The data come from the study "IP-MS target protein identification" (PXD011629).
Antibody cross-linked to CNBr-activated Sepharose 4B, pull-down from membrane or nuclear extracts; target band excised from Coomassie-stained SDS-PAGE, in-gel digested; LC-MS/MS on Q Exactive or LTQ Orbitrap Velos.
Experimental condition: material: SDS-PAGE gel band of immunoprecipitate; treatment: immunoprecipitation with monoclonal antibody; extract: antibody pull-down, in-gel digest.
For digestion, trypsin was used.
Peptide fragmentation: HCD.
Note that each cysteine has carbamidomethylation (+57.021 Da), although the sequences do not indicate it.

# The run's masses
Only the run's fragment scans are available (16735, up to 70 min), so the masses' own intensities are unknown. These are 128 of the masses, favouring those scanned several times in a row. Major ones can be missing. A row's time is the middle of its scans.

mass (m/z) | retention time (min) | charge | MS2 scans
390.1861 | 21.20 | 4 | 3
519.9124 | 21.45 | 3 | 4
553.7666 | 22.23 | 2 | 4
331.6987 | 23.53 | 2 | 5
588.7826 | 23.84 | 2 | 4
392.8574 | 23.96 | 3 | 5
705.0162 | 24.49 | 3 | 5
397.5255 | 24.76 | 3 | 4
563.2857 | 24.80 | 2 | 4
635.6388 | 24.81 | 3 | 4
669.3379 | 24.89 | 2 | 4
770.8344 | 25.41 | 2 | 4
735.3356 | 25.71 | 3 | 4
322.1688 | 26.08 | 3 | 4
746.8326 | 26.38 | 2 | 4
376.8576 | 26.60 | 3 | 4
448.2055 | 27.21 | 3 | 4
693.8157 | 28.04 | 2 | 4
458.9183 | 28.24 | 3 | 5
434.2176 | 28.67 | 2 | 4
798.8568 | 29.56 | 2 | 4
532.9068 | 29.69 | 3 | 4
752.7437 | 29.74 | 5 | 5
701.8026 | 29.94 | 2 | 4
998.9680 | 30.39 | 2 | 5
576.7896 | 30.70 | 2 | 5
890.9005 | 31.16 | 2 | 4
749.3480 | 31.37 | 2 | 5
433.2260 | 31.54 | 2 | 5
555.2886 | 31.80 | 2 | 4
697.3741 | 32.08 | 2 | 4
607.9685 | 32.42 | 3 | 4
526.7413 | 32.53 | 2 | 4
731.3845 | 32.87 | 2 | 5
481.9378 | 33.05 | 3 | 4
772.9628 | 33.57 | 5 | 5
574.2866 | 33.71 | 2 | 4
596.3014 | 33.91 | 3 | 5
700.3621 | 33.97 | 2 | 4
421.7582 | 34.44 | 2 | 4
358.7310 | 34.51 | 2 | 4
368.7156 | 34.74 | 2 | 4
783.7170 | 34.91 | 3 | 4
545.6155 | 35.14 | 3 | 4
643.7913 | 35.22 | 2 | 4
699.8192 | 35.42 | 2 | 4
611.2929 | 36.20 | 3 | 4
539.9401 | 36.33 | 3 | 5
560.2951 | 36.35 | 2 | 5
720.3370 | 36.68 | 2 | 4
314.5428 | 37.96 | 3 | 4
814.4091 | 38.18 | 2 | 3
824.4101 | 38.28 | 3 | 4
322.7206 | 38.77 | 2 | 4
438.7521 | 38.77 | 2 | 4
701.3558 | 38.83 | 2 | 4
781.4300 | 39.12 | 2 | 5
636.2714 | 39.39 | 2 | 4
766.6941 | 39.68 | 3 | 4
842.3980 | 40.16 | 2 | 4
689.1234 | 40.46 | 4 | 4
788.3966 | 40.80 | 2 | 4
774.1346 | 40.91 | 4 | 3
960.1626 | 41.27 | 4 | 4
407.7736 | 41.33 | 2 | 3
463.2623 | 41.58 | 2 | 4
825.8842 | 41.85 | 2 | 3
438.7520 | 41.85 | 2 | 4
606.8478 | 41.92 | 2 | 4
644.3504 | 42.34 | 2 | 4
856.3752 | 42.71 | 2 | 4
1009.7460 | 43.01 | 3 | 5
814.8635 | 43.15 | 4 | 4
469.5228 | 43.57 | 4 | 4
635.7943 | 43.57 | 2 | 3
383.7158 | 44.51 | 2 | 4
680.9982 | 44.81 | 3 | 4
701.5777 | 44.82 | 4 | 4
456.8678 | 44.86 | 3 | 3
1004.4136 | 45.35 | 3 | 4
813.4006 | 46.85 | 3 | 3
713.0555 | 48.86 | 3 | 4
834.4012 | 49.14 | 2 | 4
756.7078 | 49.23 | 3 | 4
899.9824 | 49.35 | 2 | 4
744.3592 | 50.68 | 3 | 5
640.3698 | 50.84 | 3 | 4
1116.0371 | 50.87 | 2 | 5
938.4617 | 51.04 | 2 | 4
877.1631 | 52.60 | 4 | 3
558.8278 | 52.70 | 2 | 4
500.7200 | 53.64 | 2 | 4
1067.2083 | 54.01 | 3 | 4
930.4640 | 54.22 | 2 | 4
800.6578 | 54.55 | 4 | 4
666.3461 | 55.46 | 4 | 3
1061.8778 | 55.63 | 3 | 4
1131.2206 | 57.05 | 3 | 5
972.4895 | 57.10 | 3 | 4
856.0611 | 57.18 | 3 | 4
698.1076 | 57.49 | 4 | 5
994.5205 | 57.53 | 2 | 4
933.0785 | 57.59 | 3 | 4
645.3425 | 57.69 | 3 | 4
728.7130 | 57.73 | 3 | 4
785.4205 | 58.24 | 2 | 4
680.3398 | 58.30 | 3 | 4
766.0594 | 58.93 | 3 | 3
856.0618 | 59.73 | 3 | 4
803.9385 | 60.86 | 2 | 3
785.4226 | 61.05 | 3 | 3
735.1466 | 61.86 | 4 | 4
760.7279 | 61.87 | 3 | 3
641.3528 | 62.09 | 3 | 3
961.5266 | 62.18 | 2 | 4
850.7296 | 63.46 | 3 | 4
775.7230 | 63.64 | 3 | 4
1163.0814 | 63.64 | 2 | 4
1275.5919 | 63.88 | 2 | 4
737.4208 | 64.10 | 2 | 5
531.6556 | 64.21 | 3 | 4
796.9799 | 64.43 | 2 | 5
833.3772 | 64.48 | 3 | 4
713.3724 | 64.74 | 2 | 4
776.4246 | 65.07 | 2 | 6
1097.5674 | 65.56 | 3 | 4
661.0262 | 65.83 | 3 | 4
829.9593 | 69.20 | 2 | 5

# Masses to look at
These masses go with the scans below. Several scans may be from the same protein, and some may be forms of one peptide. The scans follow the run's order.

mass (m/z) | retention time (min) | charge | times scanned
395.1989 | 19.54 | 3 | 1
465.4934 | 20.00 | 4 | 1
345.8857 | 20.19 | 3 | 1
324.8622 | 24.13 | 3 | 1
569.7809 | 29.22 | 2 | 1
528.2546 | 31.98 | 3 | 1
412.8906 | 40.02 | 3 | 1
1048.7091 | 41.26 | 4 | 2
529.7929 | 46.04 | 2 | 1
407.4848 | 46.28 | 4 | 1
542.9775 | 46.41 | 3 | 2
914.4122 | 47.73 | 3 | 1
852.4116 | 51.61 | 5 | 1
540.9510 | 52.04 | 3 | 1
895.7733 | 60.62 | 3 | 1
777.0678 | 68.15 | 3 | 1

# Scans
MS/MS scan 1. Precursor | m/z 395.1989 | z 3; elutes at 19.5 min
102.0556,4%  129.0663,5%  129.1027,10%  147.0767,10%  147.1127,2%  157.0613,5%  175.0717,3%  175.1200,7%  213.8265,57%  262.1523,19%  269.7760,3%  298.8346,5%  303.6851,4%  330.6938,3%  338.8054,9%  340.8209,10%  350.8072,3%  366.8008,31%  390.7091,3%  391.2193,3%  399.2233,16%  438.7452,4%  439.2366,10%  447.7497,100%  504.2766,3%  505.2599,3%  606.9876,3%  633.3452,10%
Matched peaks: 102.0556 (imm(E)), 147.0767 (a2), 157.0613 (b2-18), 175.0717 (b2), 175.1200 (y1), 262.1523 (y2), 298.8346 (y7^3), 330.6938 (y5^2), 390.7091 (y6-17^2), 391.2193 (internal PHR), 399.2233 (y6^2), 438.7452 (y7-18^2), 439.2366 (y7-17^2), 447.7497 (y7^2), 504.2766 (y4), 505.2599 (y8^2), 633.3452 (internal PHRLE)
Sequences that fit:
1. SSDPHRLESR - high
Protein: Zinc finger protein 318 (ZNF318, Q5VUA4, Homo sapiens)

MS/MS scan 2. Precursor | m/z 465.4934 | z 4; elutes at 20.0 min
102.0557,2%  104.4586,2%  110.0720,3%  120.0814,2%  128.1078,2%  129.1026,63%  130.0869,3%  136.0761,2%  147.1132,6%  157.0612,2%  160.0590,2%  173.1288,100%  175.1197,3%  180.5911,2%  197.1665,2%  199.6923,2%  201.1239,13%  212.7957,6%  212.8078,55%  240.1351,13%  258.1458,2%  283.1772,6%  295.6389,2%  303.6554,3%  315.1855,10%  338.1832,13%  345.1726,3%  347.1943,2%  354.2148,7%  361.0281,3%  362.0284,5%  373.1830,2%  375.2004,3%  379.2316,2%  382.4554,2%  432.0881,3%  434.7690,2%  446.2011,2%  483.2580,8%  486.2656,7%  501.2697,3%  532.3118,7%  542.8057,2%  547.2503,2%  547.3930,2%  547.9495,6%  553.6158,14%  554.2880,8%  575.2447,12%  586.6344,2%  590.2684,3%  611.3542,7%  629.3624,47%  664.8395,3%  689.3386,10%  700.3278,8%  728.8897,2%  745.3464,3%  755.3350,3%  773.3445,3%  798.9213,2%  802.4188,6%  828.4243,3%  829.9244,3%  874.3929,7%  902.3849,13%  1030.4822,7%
Matched peaks: 102.0557 (imm(E)), 129.1026 (y1-18), 130.0869 (y1-17), 147.1132 (y1), 173.1288 (a2), 201.1239 (b2), 258.1458 (y2-18), 283.1772 (internal KPG), 315.1855 (y6^2), 347.1943 (y3), 354.2148 (internal PGKA), 373.1830 (internal SRE), 379.2316 (y7^2), 446.2011 (internal SDSR), 483.2580 (internal PGKAE), 486.2656 (y13^3), 532.3118 (y5), 542.8057 (y10^2), 553.6158 (y15^3), 611.3542 (y6-18), 629.3624 (y6), 728.8897 (y13^2), 829.9244 (y15^2)
Sequences that fit:
1. SLSDSREPTEKPGKAEK - high
Protein: Zinc finger protein 318 (ZNF318, Q5VUA4, Homo sapiens)

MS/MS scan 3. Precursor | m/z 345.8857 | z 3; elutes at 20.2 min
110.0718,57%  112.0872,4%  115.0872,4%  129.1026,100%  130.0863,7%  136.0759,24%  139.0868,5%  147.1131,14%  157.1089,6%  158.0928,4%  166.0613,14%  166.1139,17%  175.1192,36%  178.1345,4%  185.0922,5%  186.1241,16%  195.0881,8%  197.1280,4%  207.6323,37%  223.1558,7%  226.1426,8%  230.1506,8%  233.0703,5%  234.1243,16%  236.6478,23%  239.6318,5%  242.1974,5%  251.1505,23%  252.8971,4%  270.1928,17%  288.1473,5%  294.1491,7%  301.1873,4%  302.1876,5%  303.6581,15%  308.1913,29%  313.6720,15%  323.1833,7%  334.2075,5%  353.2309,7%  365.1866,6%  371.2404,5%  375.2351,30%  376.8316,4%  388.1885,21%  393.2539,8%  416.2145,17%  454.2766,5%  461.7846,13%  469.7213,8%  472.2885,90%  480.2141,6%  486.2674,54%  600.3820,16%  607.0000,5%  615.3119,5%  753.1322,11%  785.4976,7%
Matched peaks: 110.0718 (imm(H)), 112.0872 (imm(R-17)), 157.1089 (y1-18), 158.0928 (y1-17), 175.1192 (y1), 223.1558 (a2), 236.6478 (y4^2), 251.1505 (b2), 270.1928 (y2-18), 308.1913 (y8^3), 323.1833 (internal HGK), 375.2351 (y3), 393.2539 (y7^2), 454.2766 (y4-18), 461.7846 (y8^2), 472.2885 (y4), 600.3820 (y5), 785.4976 (y7)
Sequences that fit:
1. LHGKKPSLR - high
Protein: Zinc finger protein 318 (ZNF318, Q5VUA4, Homo sapiens)

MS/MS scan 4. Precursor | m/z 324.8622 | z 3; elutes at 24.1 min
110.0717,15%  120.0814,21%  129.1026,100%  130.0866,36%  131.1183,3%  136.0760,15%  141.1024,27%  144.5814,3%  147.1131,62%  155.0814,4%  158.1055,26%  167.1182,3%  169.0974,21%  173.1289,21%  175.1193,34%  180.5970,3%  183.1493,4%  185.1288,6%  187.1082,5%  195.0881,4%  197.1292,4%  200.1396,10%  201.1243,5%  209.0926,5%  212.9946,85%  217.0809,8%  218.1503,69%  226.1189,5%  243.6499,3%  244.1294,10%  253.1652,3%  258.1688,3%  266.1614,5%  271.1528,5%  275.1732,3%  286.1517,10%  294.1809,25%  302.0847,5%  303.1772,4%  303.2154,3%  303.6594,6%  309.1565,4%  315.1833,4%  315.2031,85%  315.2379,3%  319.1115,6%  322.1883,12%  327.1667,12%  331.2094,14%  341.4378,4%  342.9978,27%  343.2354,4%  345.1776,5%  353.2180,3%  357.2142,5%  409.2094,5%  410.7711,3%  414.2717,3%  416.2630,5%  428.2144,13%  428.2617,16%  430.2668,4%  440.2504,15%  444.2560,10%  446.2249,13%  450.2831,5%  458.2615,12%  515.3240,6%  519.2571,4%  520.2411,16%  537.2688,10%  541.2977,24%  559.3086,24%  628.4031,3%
Matched peaks: 129.1026 (y1-18), 130.0866 (y1-17), 147.1131 (y1), 158.1055 (y3^2), 200.1396 (y2-18), 201.1243 (y2-17), 217.0809 (b2), 218.1503 (y2), 271.1528 (b5-18^2), 315.2031 (y3), 327.1667 (b3-18), 343.2354 (internal KIT), 345.1776 (b3), 357.2142 (internal DKI), 414.2717 (y4), 430.2668 (a4), 440.2504 (b4-18), 458.2615 (b4), 515.3240 (y5), 541.2977 (b5-18), 559.3086 (b5), 628.4031 (y6)
Sequences that fit:
1. TDKITVPAK - high
Protein: Zinc finger protein 318 (ZNF318, Q5VUA4, Homo sapiens)

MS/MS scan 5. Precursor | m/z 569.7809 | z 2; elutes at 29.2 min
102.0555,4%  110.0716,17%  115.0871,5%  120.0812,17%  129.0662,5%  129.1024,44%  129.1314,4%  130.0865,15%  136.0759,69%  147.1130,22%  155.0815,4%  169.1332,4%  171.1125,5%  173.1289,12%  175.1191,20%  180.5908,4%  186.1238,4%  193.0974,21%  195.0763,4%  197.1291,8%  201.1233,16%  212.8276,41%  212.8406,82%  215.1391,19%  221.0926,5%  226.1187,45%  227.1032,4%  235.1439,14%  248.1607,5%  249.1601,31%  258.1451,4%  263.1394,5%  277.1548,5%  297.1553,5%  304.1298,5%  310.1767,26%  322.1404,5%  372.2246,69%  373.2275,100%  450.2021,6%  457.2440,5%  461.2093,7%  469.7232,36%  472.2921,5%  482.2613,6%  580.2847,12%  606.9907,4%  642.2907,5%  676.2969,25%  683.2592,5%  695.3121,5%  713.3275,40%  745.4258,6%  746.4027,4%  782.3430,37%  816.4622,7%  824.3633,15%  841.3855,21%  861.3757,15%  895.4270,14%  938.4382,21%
Matched peaks: 120.0812 (imm(F)), 129.1024 (y1-18), 130.0865 (y1-17), 147.1130 (y1), 173.1289 (a2), 201.1233 (b2), 248.1607 (y2), 297.1553 (internal PQA), 461.2093 (y8-17^2), 469.7232 (y8^2), 482.2613 (y4), 642.2907 (y5), 695.3121 (y6-18), 713.3275 (y6), 824.3633 (y7-17), 841.3855 (y7), 938.4382 (y8)
Sequences that fit:
1. LSPQACSFTK - high
Protein: Zinc finger protein 318 (ZNF318, Q5VUA4, Homo sapiens)

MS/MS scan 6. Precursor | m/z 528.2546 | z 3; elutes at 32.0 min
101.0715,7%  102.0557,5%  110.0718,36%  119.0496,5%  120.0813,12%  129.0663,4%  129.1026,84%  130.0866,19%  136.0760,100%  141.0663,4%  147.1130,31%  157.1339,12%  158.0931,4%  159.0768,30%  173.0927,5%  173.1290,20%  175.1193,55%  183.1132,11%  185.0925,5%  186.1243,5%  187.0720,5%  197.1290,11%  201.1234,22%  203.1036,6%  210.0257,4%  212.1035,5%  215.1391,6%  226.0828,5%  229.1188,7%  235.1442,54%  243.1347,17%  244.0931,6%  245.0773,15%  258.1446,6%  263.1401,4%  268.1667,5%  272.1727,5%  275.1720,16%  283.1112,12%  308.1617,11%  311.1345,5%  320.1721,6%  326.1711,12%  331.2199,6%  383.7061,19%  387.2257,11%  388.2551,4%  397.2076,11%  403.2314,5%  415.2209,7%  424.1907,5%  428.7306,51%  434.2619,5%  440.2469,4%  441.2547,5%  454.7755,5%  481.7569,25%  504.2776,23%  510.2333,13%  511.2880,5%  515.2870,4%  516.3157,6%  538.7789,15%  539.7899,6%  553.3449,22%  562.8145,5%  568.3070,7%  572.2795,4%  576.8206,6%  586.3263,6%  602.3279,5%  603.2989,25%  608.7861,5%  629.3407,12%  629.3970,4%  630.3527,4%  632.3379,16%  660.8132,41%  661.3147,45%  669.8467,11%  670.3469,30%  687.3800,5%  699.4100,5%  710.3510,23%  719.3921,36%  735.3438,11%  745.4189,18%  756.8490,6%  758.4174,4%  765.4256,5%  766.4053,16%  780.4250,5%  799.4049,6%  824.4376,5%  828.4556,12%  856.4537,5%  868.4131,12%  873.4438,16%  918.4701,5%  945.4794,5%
Matched peaks: 102.0557 (imm(E)), 136.0760 (imm(Y)), 158.0931 (y1-17), 175.1193 (y1), 235.1442 (a2), 263.1401 (b2), 331.2199 (y2), 481.7569 (y7^2), 538.7789 (y8^2), 572.2795 (y4-17), 603.2989 (y9^2), 660.8132 (y10^2), 661.3147 (y10^2+i), 710.3510 (y11^2), 735.3438 (y5-17), 945.4794 (y7-17)
Sequences that fit:
1. YVDENPLYEERR - high
Protein: Zinc finger protein 318 (ZNF318, Q5VUA4, Homo sapiens)

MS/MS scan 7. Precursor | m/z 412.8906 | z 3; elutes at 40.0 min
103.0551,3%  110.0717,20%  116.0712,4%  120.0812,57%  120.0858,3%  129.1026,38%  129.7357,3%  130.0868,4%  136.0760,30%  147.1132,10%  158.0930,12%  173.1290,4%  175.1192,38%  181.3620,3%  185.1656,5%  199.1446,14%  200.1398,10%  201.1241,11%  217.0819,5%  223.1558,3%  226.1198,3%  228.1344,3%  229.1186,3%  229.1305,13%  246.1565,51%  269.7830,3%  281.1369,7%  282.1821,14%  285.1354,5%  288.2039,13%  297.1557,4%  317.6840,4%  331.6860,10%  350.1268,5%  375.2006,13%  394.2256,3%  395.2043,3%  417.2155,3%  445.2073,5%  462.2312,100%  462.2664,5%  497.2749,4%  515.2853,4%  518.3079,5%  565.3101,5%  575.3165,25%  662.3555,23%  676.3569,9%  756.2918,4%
Matched peaks: 120.0812 (imm(F)), 158.0930 (y1-17), 173.1290 (internal LS-28), 175.1192 (y1), 200.1398 (b2), 201.1241 (internal LS), 217.0819 (internal SE), 229.1186 (internal LD), 229.1305 (y2-17), 246.1565 (y2), 375.2006 (y3), 445.2073 (y4-17), 462.2312 (y4), 497.2749 (b5-18), 515.2853 (b5), 575.3165 (y5), 662.3555 (b6)
Sequences that fit:
1. AKLDSFLSEAR - high
Protein: Zinc finger protein 318 (ZNF318, Q5VUA4, Homo sapiens)

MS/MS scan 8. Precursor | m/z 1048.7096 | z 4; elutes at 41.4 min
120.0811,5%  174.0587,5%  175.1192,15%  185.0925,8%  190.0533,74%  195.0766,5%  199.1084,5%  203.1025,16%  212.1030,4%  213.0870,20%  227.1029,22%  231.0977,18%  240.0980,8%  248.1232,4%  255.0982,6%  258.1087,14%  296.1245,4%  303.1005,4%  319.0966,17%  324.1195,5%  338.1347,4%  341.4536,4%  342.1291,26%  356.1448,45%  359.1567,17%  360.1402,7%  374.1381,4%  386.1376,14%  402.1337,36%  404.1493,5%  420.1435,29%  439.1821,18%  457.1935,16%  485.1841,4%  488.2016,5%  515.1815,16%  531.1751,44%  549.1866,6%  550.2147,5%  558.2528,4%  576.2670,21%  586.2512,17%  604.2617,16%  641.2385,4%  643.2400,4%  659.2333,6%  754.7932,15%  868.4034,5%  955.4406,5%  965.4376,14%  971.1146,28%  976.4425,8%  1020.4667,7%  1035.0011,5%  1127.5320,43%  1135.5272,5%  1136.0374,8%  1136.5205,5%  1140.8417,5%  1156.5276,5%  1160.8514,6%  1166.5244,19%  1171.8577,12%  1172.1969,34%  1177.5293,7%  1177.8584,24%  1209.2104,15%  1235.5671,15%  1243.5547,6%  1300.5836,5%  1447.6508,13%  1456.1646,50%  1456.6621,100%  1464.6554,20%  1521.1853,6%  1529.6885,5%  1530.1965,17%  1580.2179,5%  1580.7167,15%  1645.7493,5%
Matched peaks: none made
Sequences that fit: unassigned

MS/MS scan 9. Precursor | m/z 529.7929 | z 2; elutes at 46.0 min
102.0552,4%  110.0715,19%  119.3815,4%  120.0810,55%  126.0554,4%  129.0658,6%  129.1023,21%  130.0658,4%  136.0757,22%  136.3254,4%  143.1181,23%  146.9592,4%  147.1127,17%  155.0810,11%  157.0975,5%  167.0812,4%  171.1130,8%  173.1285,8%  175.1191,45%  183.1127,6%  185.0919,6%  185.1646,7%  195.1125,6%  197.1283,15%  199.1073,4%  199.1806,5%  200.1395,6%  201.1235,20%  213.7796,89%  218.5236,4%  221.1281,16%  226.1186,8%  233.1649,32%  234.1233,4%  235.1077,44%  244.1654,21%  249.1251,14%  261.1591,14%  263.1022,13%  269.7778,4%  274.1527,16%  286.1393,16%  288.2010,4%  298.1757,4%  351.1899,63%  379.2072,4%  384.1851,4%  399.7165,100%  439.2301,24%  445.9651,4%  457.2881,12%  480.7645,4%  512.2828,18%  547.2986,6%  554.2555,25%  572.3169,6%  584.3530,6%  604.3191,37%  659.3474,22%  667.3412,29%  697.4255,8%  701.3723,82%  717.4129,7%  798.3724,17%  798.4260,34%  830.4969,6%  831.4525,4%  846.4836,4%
Matched peaks: 120.0810 (imm(F)), 129.0658 (internal AG), 155.0810 (internal PG), 175.1191 (y1), 195.1125 (internal PP), 226.1186 (internal GPA), 233.1649 (a2), 261.1591 (b2), 274.1527 (y5^2), 351.1899 (y7^2), 379.2072 (y3), 399.7165 (y8^2), 512.2828 (b5), 547.2986 (y5), 604.3191 (y6), 701.3723 (y7), 798.4260 (y8)
Sequences that fit:
1. LFPPGPAGFR - high
Protein: Zinc finger protein 318 (ZNF318, Q5VUA4, Homo sapiens)

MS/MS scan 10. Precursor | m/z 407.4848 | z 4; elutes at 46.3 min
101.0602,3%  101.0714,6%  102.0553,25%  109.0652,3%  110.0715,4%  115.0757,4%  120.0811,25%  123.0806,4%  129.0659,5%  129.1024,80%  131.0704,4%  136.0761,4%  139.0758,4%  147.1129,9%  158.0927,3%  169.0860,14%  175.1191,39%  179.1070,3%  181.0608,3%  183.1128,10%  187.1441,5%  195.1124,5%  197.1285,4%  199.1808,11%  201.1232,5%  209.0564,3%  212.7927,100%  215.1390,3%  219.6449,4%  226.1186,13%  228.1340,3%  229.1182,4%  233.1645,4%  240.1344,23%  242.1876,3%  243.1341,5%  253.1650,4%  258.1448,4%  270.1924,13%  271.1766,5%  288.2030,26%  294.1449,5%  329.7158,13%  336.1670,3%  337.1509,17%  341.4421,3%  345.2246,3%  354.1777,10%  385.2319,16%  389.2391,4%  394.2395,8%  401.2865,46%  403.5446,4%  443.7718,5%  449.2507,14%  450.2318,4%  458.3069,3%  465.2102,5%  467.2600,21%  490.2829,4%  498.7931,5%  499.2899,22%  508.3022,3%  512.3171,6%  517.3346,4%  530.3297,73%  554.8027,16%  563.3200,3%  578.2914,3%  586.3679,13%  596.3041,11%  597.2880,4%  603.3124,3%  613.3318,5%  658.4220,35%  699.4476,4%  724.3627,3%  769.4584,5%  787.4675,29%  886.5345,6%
Matched peaks: 101.0714 (a1), 102.0553 (imm(E)), 158.0927 (y1-17), 175.1191 (y1), 201.1232 (internal VE-28), 215.1390 (internal LE-28), 228.1340 (internal QV), 229.1182 (internal VE), 240.1344 (internal EK-18), 242.1876 (internal KL), 243.1341 (internal LE), 258.1448 (internal EK), 270.1924 (y2-18), 271.1766 (y2-17), 288.2030 (y2), 329.7158 (y5^2), 354.1777 (b3-17), 385.2319 (y6-18^2), 394.2395 (y6^2), 401.2865 (y3), 443.7718 (y7^2), 467.2600 (b4-17), 498.7931 (y8-18^2), 499.2899 (y8-17^2), 512.3171 (y4-18), 530.3297 (y4), 563.3200 (y9-18^2), 596.3041 (b5-17), 613.3318 (b5), 658.4220 (y5), 724.3627 (b6-17), 769.4584 (y6-18), 787.4675 (y6), 886.5345 (y7)
Sequences that fit:
1. QNKLEQVEKELLR - high
Protein: ATP synthase peripheral stalk subunit OSCP, mitochondrial (ATP5PO, P48047, Homo sapiens)

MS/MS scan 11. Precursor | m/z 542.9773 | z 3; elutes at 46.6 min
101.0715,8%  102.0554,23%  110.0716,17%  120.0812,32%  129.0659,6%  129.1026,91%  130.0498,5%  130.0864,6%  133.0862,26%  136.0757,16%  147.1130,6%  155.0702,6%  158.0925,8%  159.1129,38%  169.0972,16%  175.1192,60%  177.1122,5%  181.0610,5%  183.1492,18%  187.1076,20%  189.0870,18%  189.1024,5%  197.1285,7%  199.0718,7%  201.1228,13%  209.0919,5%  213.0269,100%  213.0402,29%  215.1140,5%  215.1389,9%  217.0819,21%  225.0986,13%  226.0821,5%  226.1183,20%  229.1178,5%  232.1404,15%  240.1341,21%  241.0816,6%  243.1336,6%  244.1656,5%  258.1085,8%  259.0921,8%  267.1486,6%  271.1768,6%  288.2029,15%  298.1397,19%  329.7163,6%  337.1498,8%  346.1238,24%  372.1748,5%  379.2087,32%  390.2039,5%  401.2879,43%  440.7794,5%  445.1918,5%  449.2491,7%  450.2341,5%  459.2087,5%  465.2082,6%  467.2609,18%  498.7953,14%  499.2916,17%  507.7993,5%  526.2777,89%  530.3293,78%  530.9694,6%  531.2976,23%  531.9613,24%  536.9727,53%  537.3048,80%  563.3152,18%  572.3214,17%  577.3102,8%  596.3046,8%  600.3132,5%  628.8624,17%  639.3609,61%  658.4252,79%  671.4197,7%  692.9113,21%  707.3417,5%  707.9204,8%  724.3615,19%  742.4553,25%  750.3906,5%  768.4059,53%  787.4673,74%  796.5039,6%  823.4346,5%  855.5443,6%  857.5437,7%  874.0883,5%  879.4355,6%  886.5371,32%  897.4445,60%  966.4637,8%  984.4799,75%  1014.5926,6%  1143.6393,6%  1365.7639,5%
Same neutral mass as scan 10, in a different charge state and at about the same time. Shared peaks include scan 10's y1, y2, y3, y4, y5, y5^2, y6 and y7.
Matched peaks: 101.0715 (a1), 102.0554 (imm(E)), 158.0925 (y1-17), 175.1192 (y1), 215.1140 (a2), 225.0986 (b2-18), 226.0821 (b2-17), 271.1768 (y2-17), 288.2029 (y2), 329.7163 (y5^2), 401.2879 (y3), 467.2609 (b4-17), 498.7953 (y8-18^2), 499.2916 (y8-17^2), 507.7993 (y8^2), 530.3293 (y4), 536.9727 (parent-18^3), 537.3048 (parent-17^3), 563.3152 (y9-18^2), 572.3214 (y9^2), 596.3046 (b5-17), 628.8624 (y10^2), 658.4252 (y5), 692.9113 (y11^2), 724.3615 (b6-17), 787.4673 (y6), 823.4346 (b7-17), 886.5371 (y7), 1014.5926 (y8), 1143.6393 (y9)
Sequences that fit:
1. QNKLEQVEKELLR - high
Protein: ATP synthase peripheral stalk subunit OSCP, mitochondrial (ATP5PO, P48047, Homo sapiens)

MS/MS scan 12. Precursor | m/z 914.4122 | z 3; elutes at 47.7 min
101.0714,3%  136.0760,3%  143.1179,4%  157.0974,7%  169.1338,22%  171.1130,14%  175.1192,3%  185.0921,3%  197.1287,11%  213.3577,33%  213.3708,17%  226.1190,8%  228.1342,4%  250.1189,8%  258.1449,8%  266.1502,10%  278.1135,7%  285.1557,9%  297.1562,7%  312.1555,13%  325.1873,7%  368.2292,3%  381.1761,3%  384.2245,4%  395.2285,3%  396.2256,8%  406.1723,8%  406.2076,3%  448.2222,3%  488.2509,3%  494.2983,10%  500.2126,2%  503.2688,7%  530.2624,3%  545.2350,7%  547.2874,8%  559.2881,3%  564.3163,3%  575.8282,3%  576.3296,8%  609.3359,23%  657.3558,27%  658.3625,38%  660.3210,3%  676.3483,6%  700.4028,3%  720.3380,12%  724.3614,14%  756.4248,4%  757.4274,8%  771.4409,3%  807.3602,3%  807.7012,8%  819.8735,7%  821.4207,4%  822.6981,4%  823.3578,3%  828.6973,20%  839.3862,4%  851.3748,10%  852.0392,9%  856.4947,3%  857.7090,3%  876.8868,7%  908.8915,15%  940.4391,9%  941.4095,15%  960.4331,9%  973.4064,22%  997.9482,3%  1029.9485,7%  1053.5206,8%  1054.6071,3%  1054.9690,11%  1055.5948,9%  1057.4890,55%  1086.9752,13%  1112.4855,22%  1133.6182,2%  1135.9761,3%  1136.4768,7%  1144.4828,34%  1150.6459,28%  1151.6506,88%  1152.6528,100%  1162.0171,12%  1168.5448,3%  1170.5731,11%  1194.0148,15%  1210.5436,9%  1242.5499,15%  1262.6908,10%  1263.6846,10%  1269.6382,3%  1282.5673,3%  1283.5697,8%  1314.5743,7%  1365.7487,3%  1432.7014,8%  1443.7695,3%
Matched peaks: 143.1179 (a2), 171.1130 (b2), 175.1192 (y1), 258.1449 (b3), 312.1555 (internal PVD), 406.2076 (y3-17), 609.3359 (y5), 720.3380 (y12^2), 724.3614 (y6), 828.6973 (y21^3), 839.3862 (y7), 851.3748 (y14^2), 857.7090 (y22^3), 876.8868 (y15-64^2), 908.8915 (y15^2), 940.4391 (y8), 941.4095 (y16-64^2), 973.4064 (y16^2), 997.9482 (y17-64^2), 1029.9485 (y17^2), 1053.5206 (y9), 1054.9690 (y18-64^2), 1086.9752 (y18^2), 1112.4855 (y19-64^2), 1135.9761 (y19-17^2), 1136.4768 (y19-17^2+i), 1144.4828 (y19^2), 1162.0171 (y20-64^2), 1168.5448 (y10), 1194.0148 (y20^2), 1210.5436 (y21-64^2), 1242.5499 (y21^2), 1282.5673 (y23-64^2), 1283.5697 (y11), 1314.5743 (y23^2)
Sequences that fit:
1. LGSPVDNLEDM(ox)DRDDLTDDSVFTR - high
Protein: Zinc finger protein 318 (ZNF318, Q5VUA4, Homo sapiens)

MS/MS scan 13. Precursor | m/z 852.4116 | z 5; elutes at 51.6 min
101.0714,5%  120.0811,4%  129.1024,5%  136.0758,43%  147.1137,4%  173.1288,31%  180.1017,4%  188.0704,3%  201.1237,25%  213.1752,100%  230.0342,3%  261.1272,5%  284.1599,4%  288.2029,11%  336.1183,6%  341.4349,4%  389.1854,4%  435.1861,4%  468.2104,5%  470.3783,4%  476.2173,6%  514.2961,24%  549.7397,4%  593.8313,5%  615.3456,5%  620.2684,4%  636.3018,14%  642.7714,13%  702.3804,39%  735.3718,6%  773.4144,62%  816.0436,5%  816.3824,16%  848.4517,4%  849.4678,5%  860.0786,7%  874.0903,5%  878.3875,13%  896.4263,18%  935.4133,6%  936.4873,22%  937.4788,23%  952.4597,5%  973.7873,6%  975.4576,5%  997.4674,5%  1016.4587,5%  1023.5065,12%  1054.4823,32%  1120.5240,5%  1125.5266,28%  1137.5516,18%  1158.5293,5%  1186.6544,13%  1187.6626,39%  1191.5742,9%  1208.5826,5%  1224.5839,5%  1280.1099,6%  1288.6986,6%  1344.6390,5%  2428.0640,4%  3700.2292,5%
Matched peaks: 101.0714 (imm(Q)), 136.0758 (imm(Y)), 173.1288 (a2), 201.1237 (b2), 261.1272 (internal LM(ox)), 288.2029 (y2), 389.1854 (internal MKE), 514.2961 (y4), 615.3456 (y5), 702.3804 (y6), 773.4144 (y7), 816.0436 (b21^3), 896.4263 (b23^3), 936.4873 (y8), 1023.5065 (y9), 1120.5240 (y10-17), 1137.5516 (y10), 1191.5742 (y11-17), 1208.5826 (y11), 1280.1099 (b22^2)
Sequences that fit:
1. TVLM(ox)ATSQMKEHEKDPEM(ox)LVDLQYSLANSYASTPELR - very low
2. TVLM(ox)ATSQM(ox)KEHEKDPEMLVDLQYSLANSYASTPELR - very low
3. TVLMATSQM(ox)KEHEKDPEM(ox)LVDLQYSLANSYASTPELR - very low
Protein: Dedicator of cytokinesis protein 10 isoform X1 (dock10, A0AB40ECN0, Danio rerio)

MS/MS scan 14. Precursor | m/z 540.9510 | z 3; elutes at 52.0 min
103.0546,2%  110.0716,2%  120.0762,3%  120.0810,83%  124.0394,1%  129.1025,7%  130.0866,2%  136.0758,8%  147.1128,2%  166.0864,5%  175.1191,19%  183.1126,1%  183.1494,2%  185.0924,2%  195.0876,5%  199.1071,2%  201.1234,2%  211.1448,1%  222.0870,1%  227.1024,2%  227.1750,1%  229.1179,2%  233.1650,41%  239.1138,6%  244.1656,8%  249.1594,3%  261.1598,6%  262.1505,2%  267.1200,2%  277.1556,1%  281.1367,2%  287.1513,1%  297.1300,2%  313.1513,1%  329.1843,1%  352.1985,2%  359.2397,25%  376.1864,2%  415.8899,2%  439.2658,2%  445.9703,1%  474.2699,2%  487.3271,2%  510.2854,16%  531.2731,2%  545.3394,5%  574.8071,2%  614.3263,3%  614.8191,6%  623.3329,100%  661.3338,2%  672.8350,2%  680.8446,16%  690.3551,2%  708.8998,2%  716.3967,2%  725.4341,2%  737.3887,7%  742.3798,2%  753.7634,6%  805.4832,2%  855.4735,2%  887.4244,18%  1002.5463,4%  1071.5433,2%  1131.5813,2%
Matched peaks: 120.0810 (imm(F)), 175.1191 (y1), 199.1071 (internal PE-28), 201.1234 (internal LD-28), 227.1024 (internal PE), 229.1179 (internal LD), 233.1650 (a2), 261.1598 (b2), 359.2397 (y3), 376.1864 (b3), 415.8899 (y10^3), 474.2699 (y4), 510.2854 (y8^2), 574.8071 (y9^2), 614.3263 (y10-18^2), 614.8191 (y10-17^2), 623.3329 (y10^2), 680.8446 (y11^2), 716.3967 (y6), 737.3887 (y12^2), 855.4735 (y7-17), 1002.5463 (y8-17), 1131.5813 (y9-17)
Sequences that fit:
1. FLDPEFRELDLAR - high
Protein: Zinc finger protein 318 (ZNF318, Q5VUA4, Homo sapiens)

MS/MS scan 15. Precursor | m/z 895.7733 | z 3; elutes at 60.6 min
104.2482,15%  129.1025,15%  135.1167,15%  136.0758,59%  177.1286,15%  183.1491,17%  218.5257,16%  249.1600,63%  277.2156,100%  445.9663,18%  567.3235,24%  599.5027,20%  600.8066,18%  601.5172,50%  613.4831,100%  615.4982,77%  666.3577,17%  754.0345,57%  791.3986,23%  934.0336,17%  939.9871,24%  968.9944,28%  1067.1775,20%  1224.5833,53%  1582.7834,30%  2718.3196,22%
Matched peaks: 129.1025 (y1-18), 136.0758 (imm(Y)), 249.1600 (a2), 567.3235 (y4), 791.3986 (y13^2), 939.9871 (y16^2), 1224.5833 (y10)
Sequences that fit:
1. YISQEEGPLSPFLGQLDEDYRTK - low
Protein: Zinc finger protein 318 (ZNF318, Q5VUA4, Homo sapiens), if the peptide is right

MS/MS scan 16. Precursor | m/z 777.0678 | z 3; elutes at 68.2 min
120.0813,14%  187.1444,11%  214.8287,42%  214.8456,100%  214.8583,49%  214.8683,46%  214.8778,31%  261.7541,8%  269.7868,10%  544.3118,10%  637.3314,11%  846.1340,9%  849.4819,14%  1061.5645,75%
Matched peaks: 120.0813 (imm(F)), 187.1444 (a2), 637.3314 (y5), 849.4819 (y7), 1061.5645 (y9)
Sequences that fit:
1. TINSAGLGPSPCLPDLVDFVTR - low
Protein: Zinc finger protein 318 (ZNF318, Q5VUA4, Homo sapiens), if the peptide is right

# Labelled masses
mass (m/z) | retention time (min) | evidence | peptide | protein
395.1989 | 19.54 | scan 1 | SSDPHRLESR | ZNF318
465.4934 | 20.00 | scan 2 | SLSDSREPTEKPGKAEK | ZNF318
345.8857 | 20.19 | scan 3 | LHGKKPSLR | ZNF318
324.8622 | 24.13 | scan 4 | TDKITVPAK | ZNF318
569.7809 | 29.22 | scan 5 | LSPQACSFTK | ZNF318
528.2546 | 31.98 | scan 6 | YVDENPLYEERR | ZNF318
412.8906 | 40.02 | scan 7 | AKLDSFLSEAR | ZNF318
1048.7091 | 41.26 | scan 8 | no label | -
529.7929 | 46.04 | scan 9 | LFPPGPAGFR | ZNF318
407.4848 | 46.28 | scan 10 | QNKLEQVEKELLR | ATP5PO
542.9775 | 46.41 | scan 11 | QNKLEQVEKELLR | ATP5PO
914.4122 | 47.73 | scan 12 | LGSPVDNLEDM(ox)DRDDLTDDSVFTR | ZNF318
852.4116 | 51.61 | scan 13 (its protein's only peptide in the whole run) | TVLM(ox)ATSQMKEHEKDPEM(ox)LVDLQYSLANSYASTPELR (site uncertain) | dock10 (rests on one peptide)
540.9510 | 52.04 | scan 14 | FLDPEFRELDLAR | ZNF318
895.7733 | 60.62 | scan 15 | YISQEEGPLSPFLGQLDEDYRTK (uncertain) | ZNF318, if the peptide is right
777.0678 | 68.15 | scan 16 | TINSAGLGPSPCLPDLVDFVTR (uncertain) | ZNF318, if the peptide is right

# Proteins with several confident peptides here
- Scans 1, 2, 3, 4, 5, 6, 7, 9, 12 and 14: 10 peptides of Zinc finger protein 318 (ZNF318, Q5VUA4, Homo sapiens). These scans cover residues 98-107, 171-194, 310-322, 619-627, 670-679, 991-1007, 1117-1125, 1167-1178 and 1855-1875 of its 2279 residues. Scans 15 and 16 may belong here too.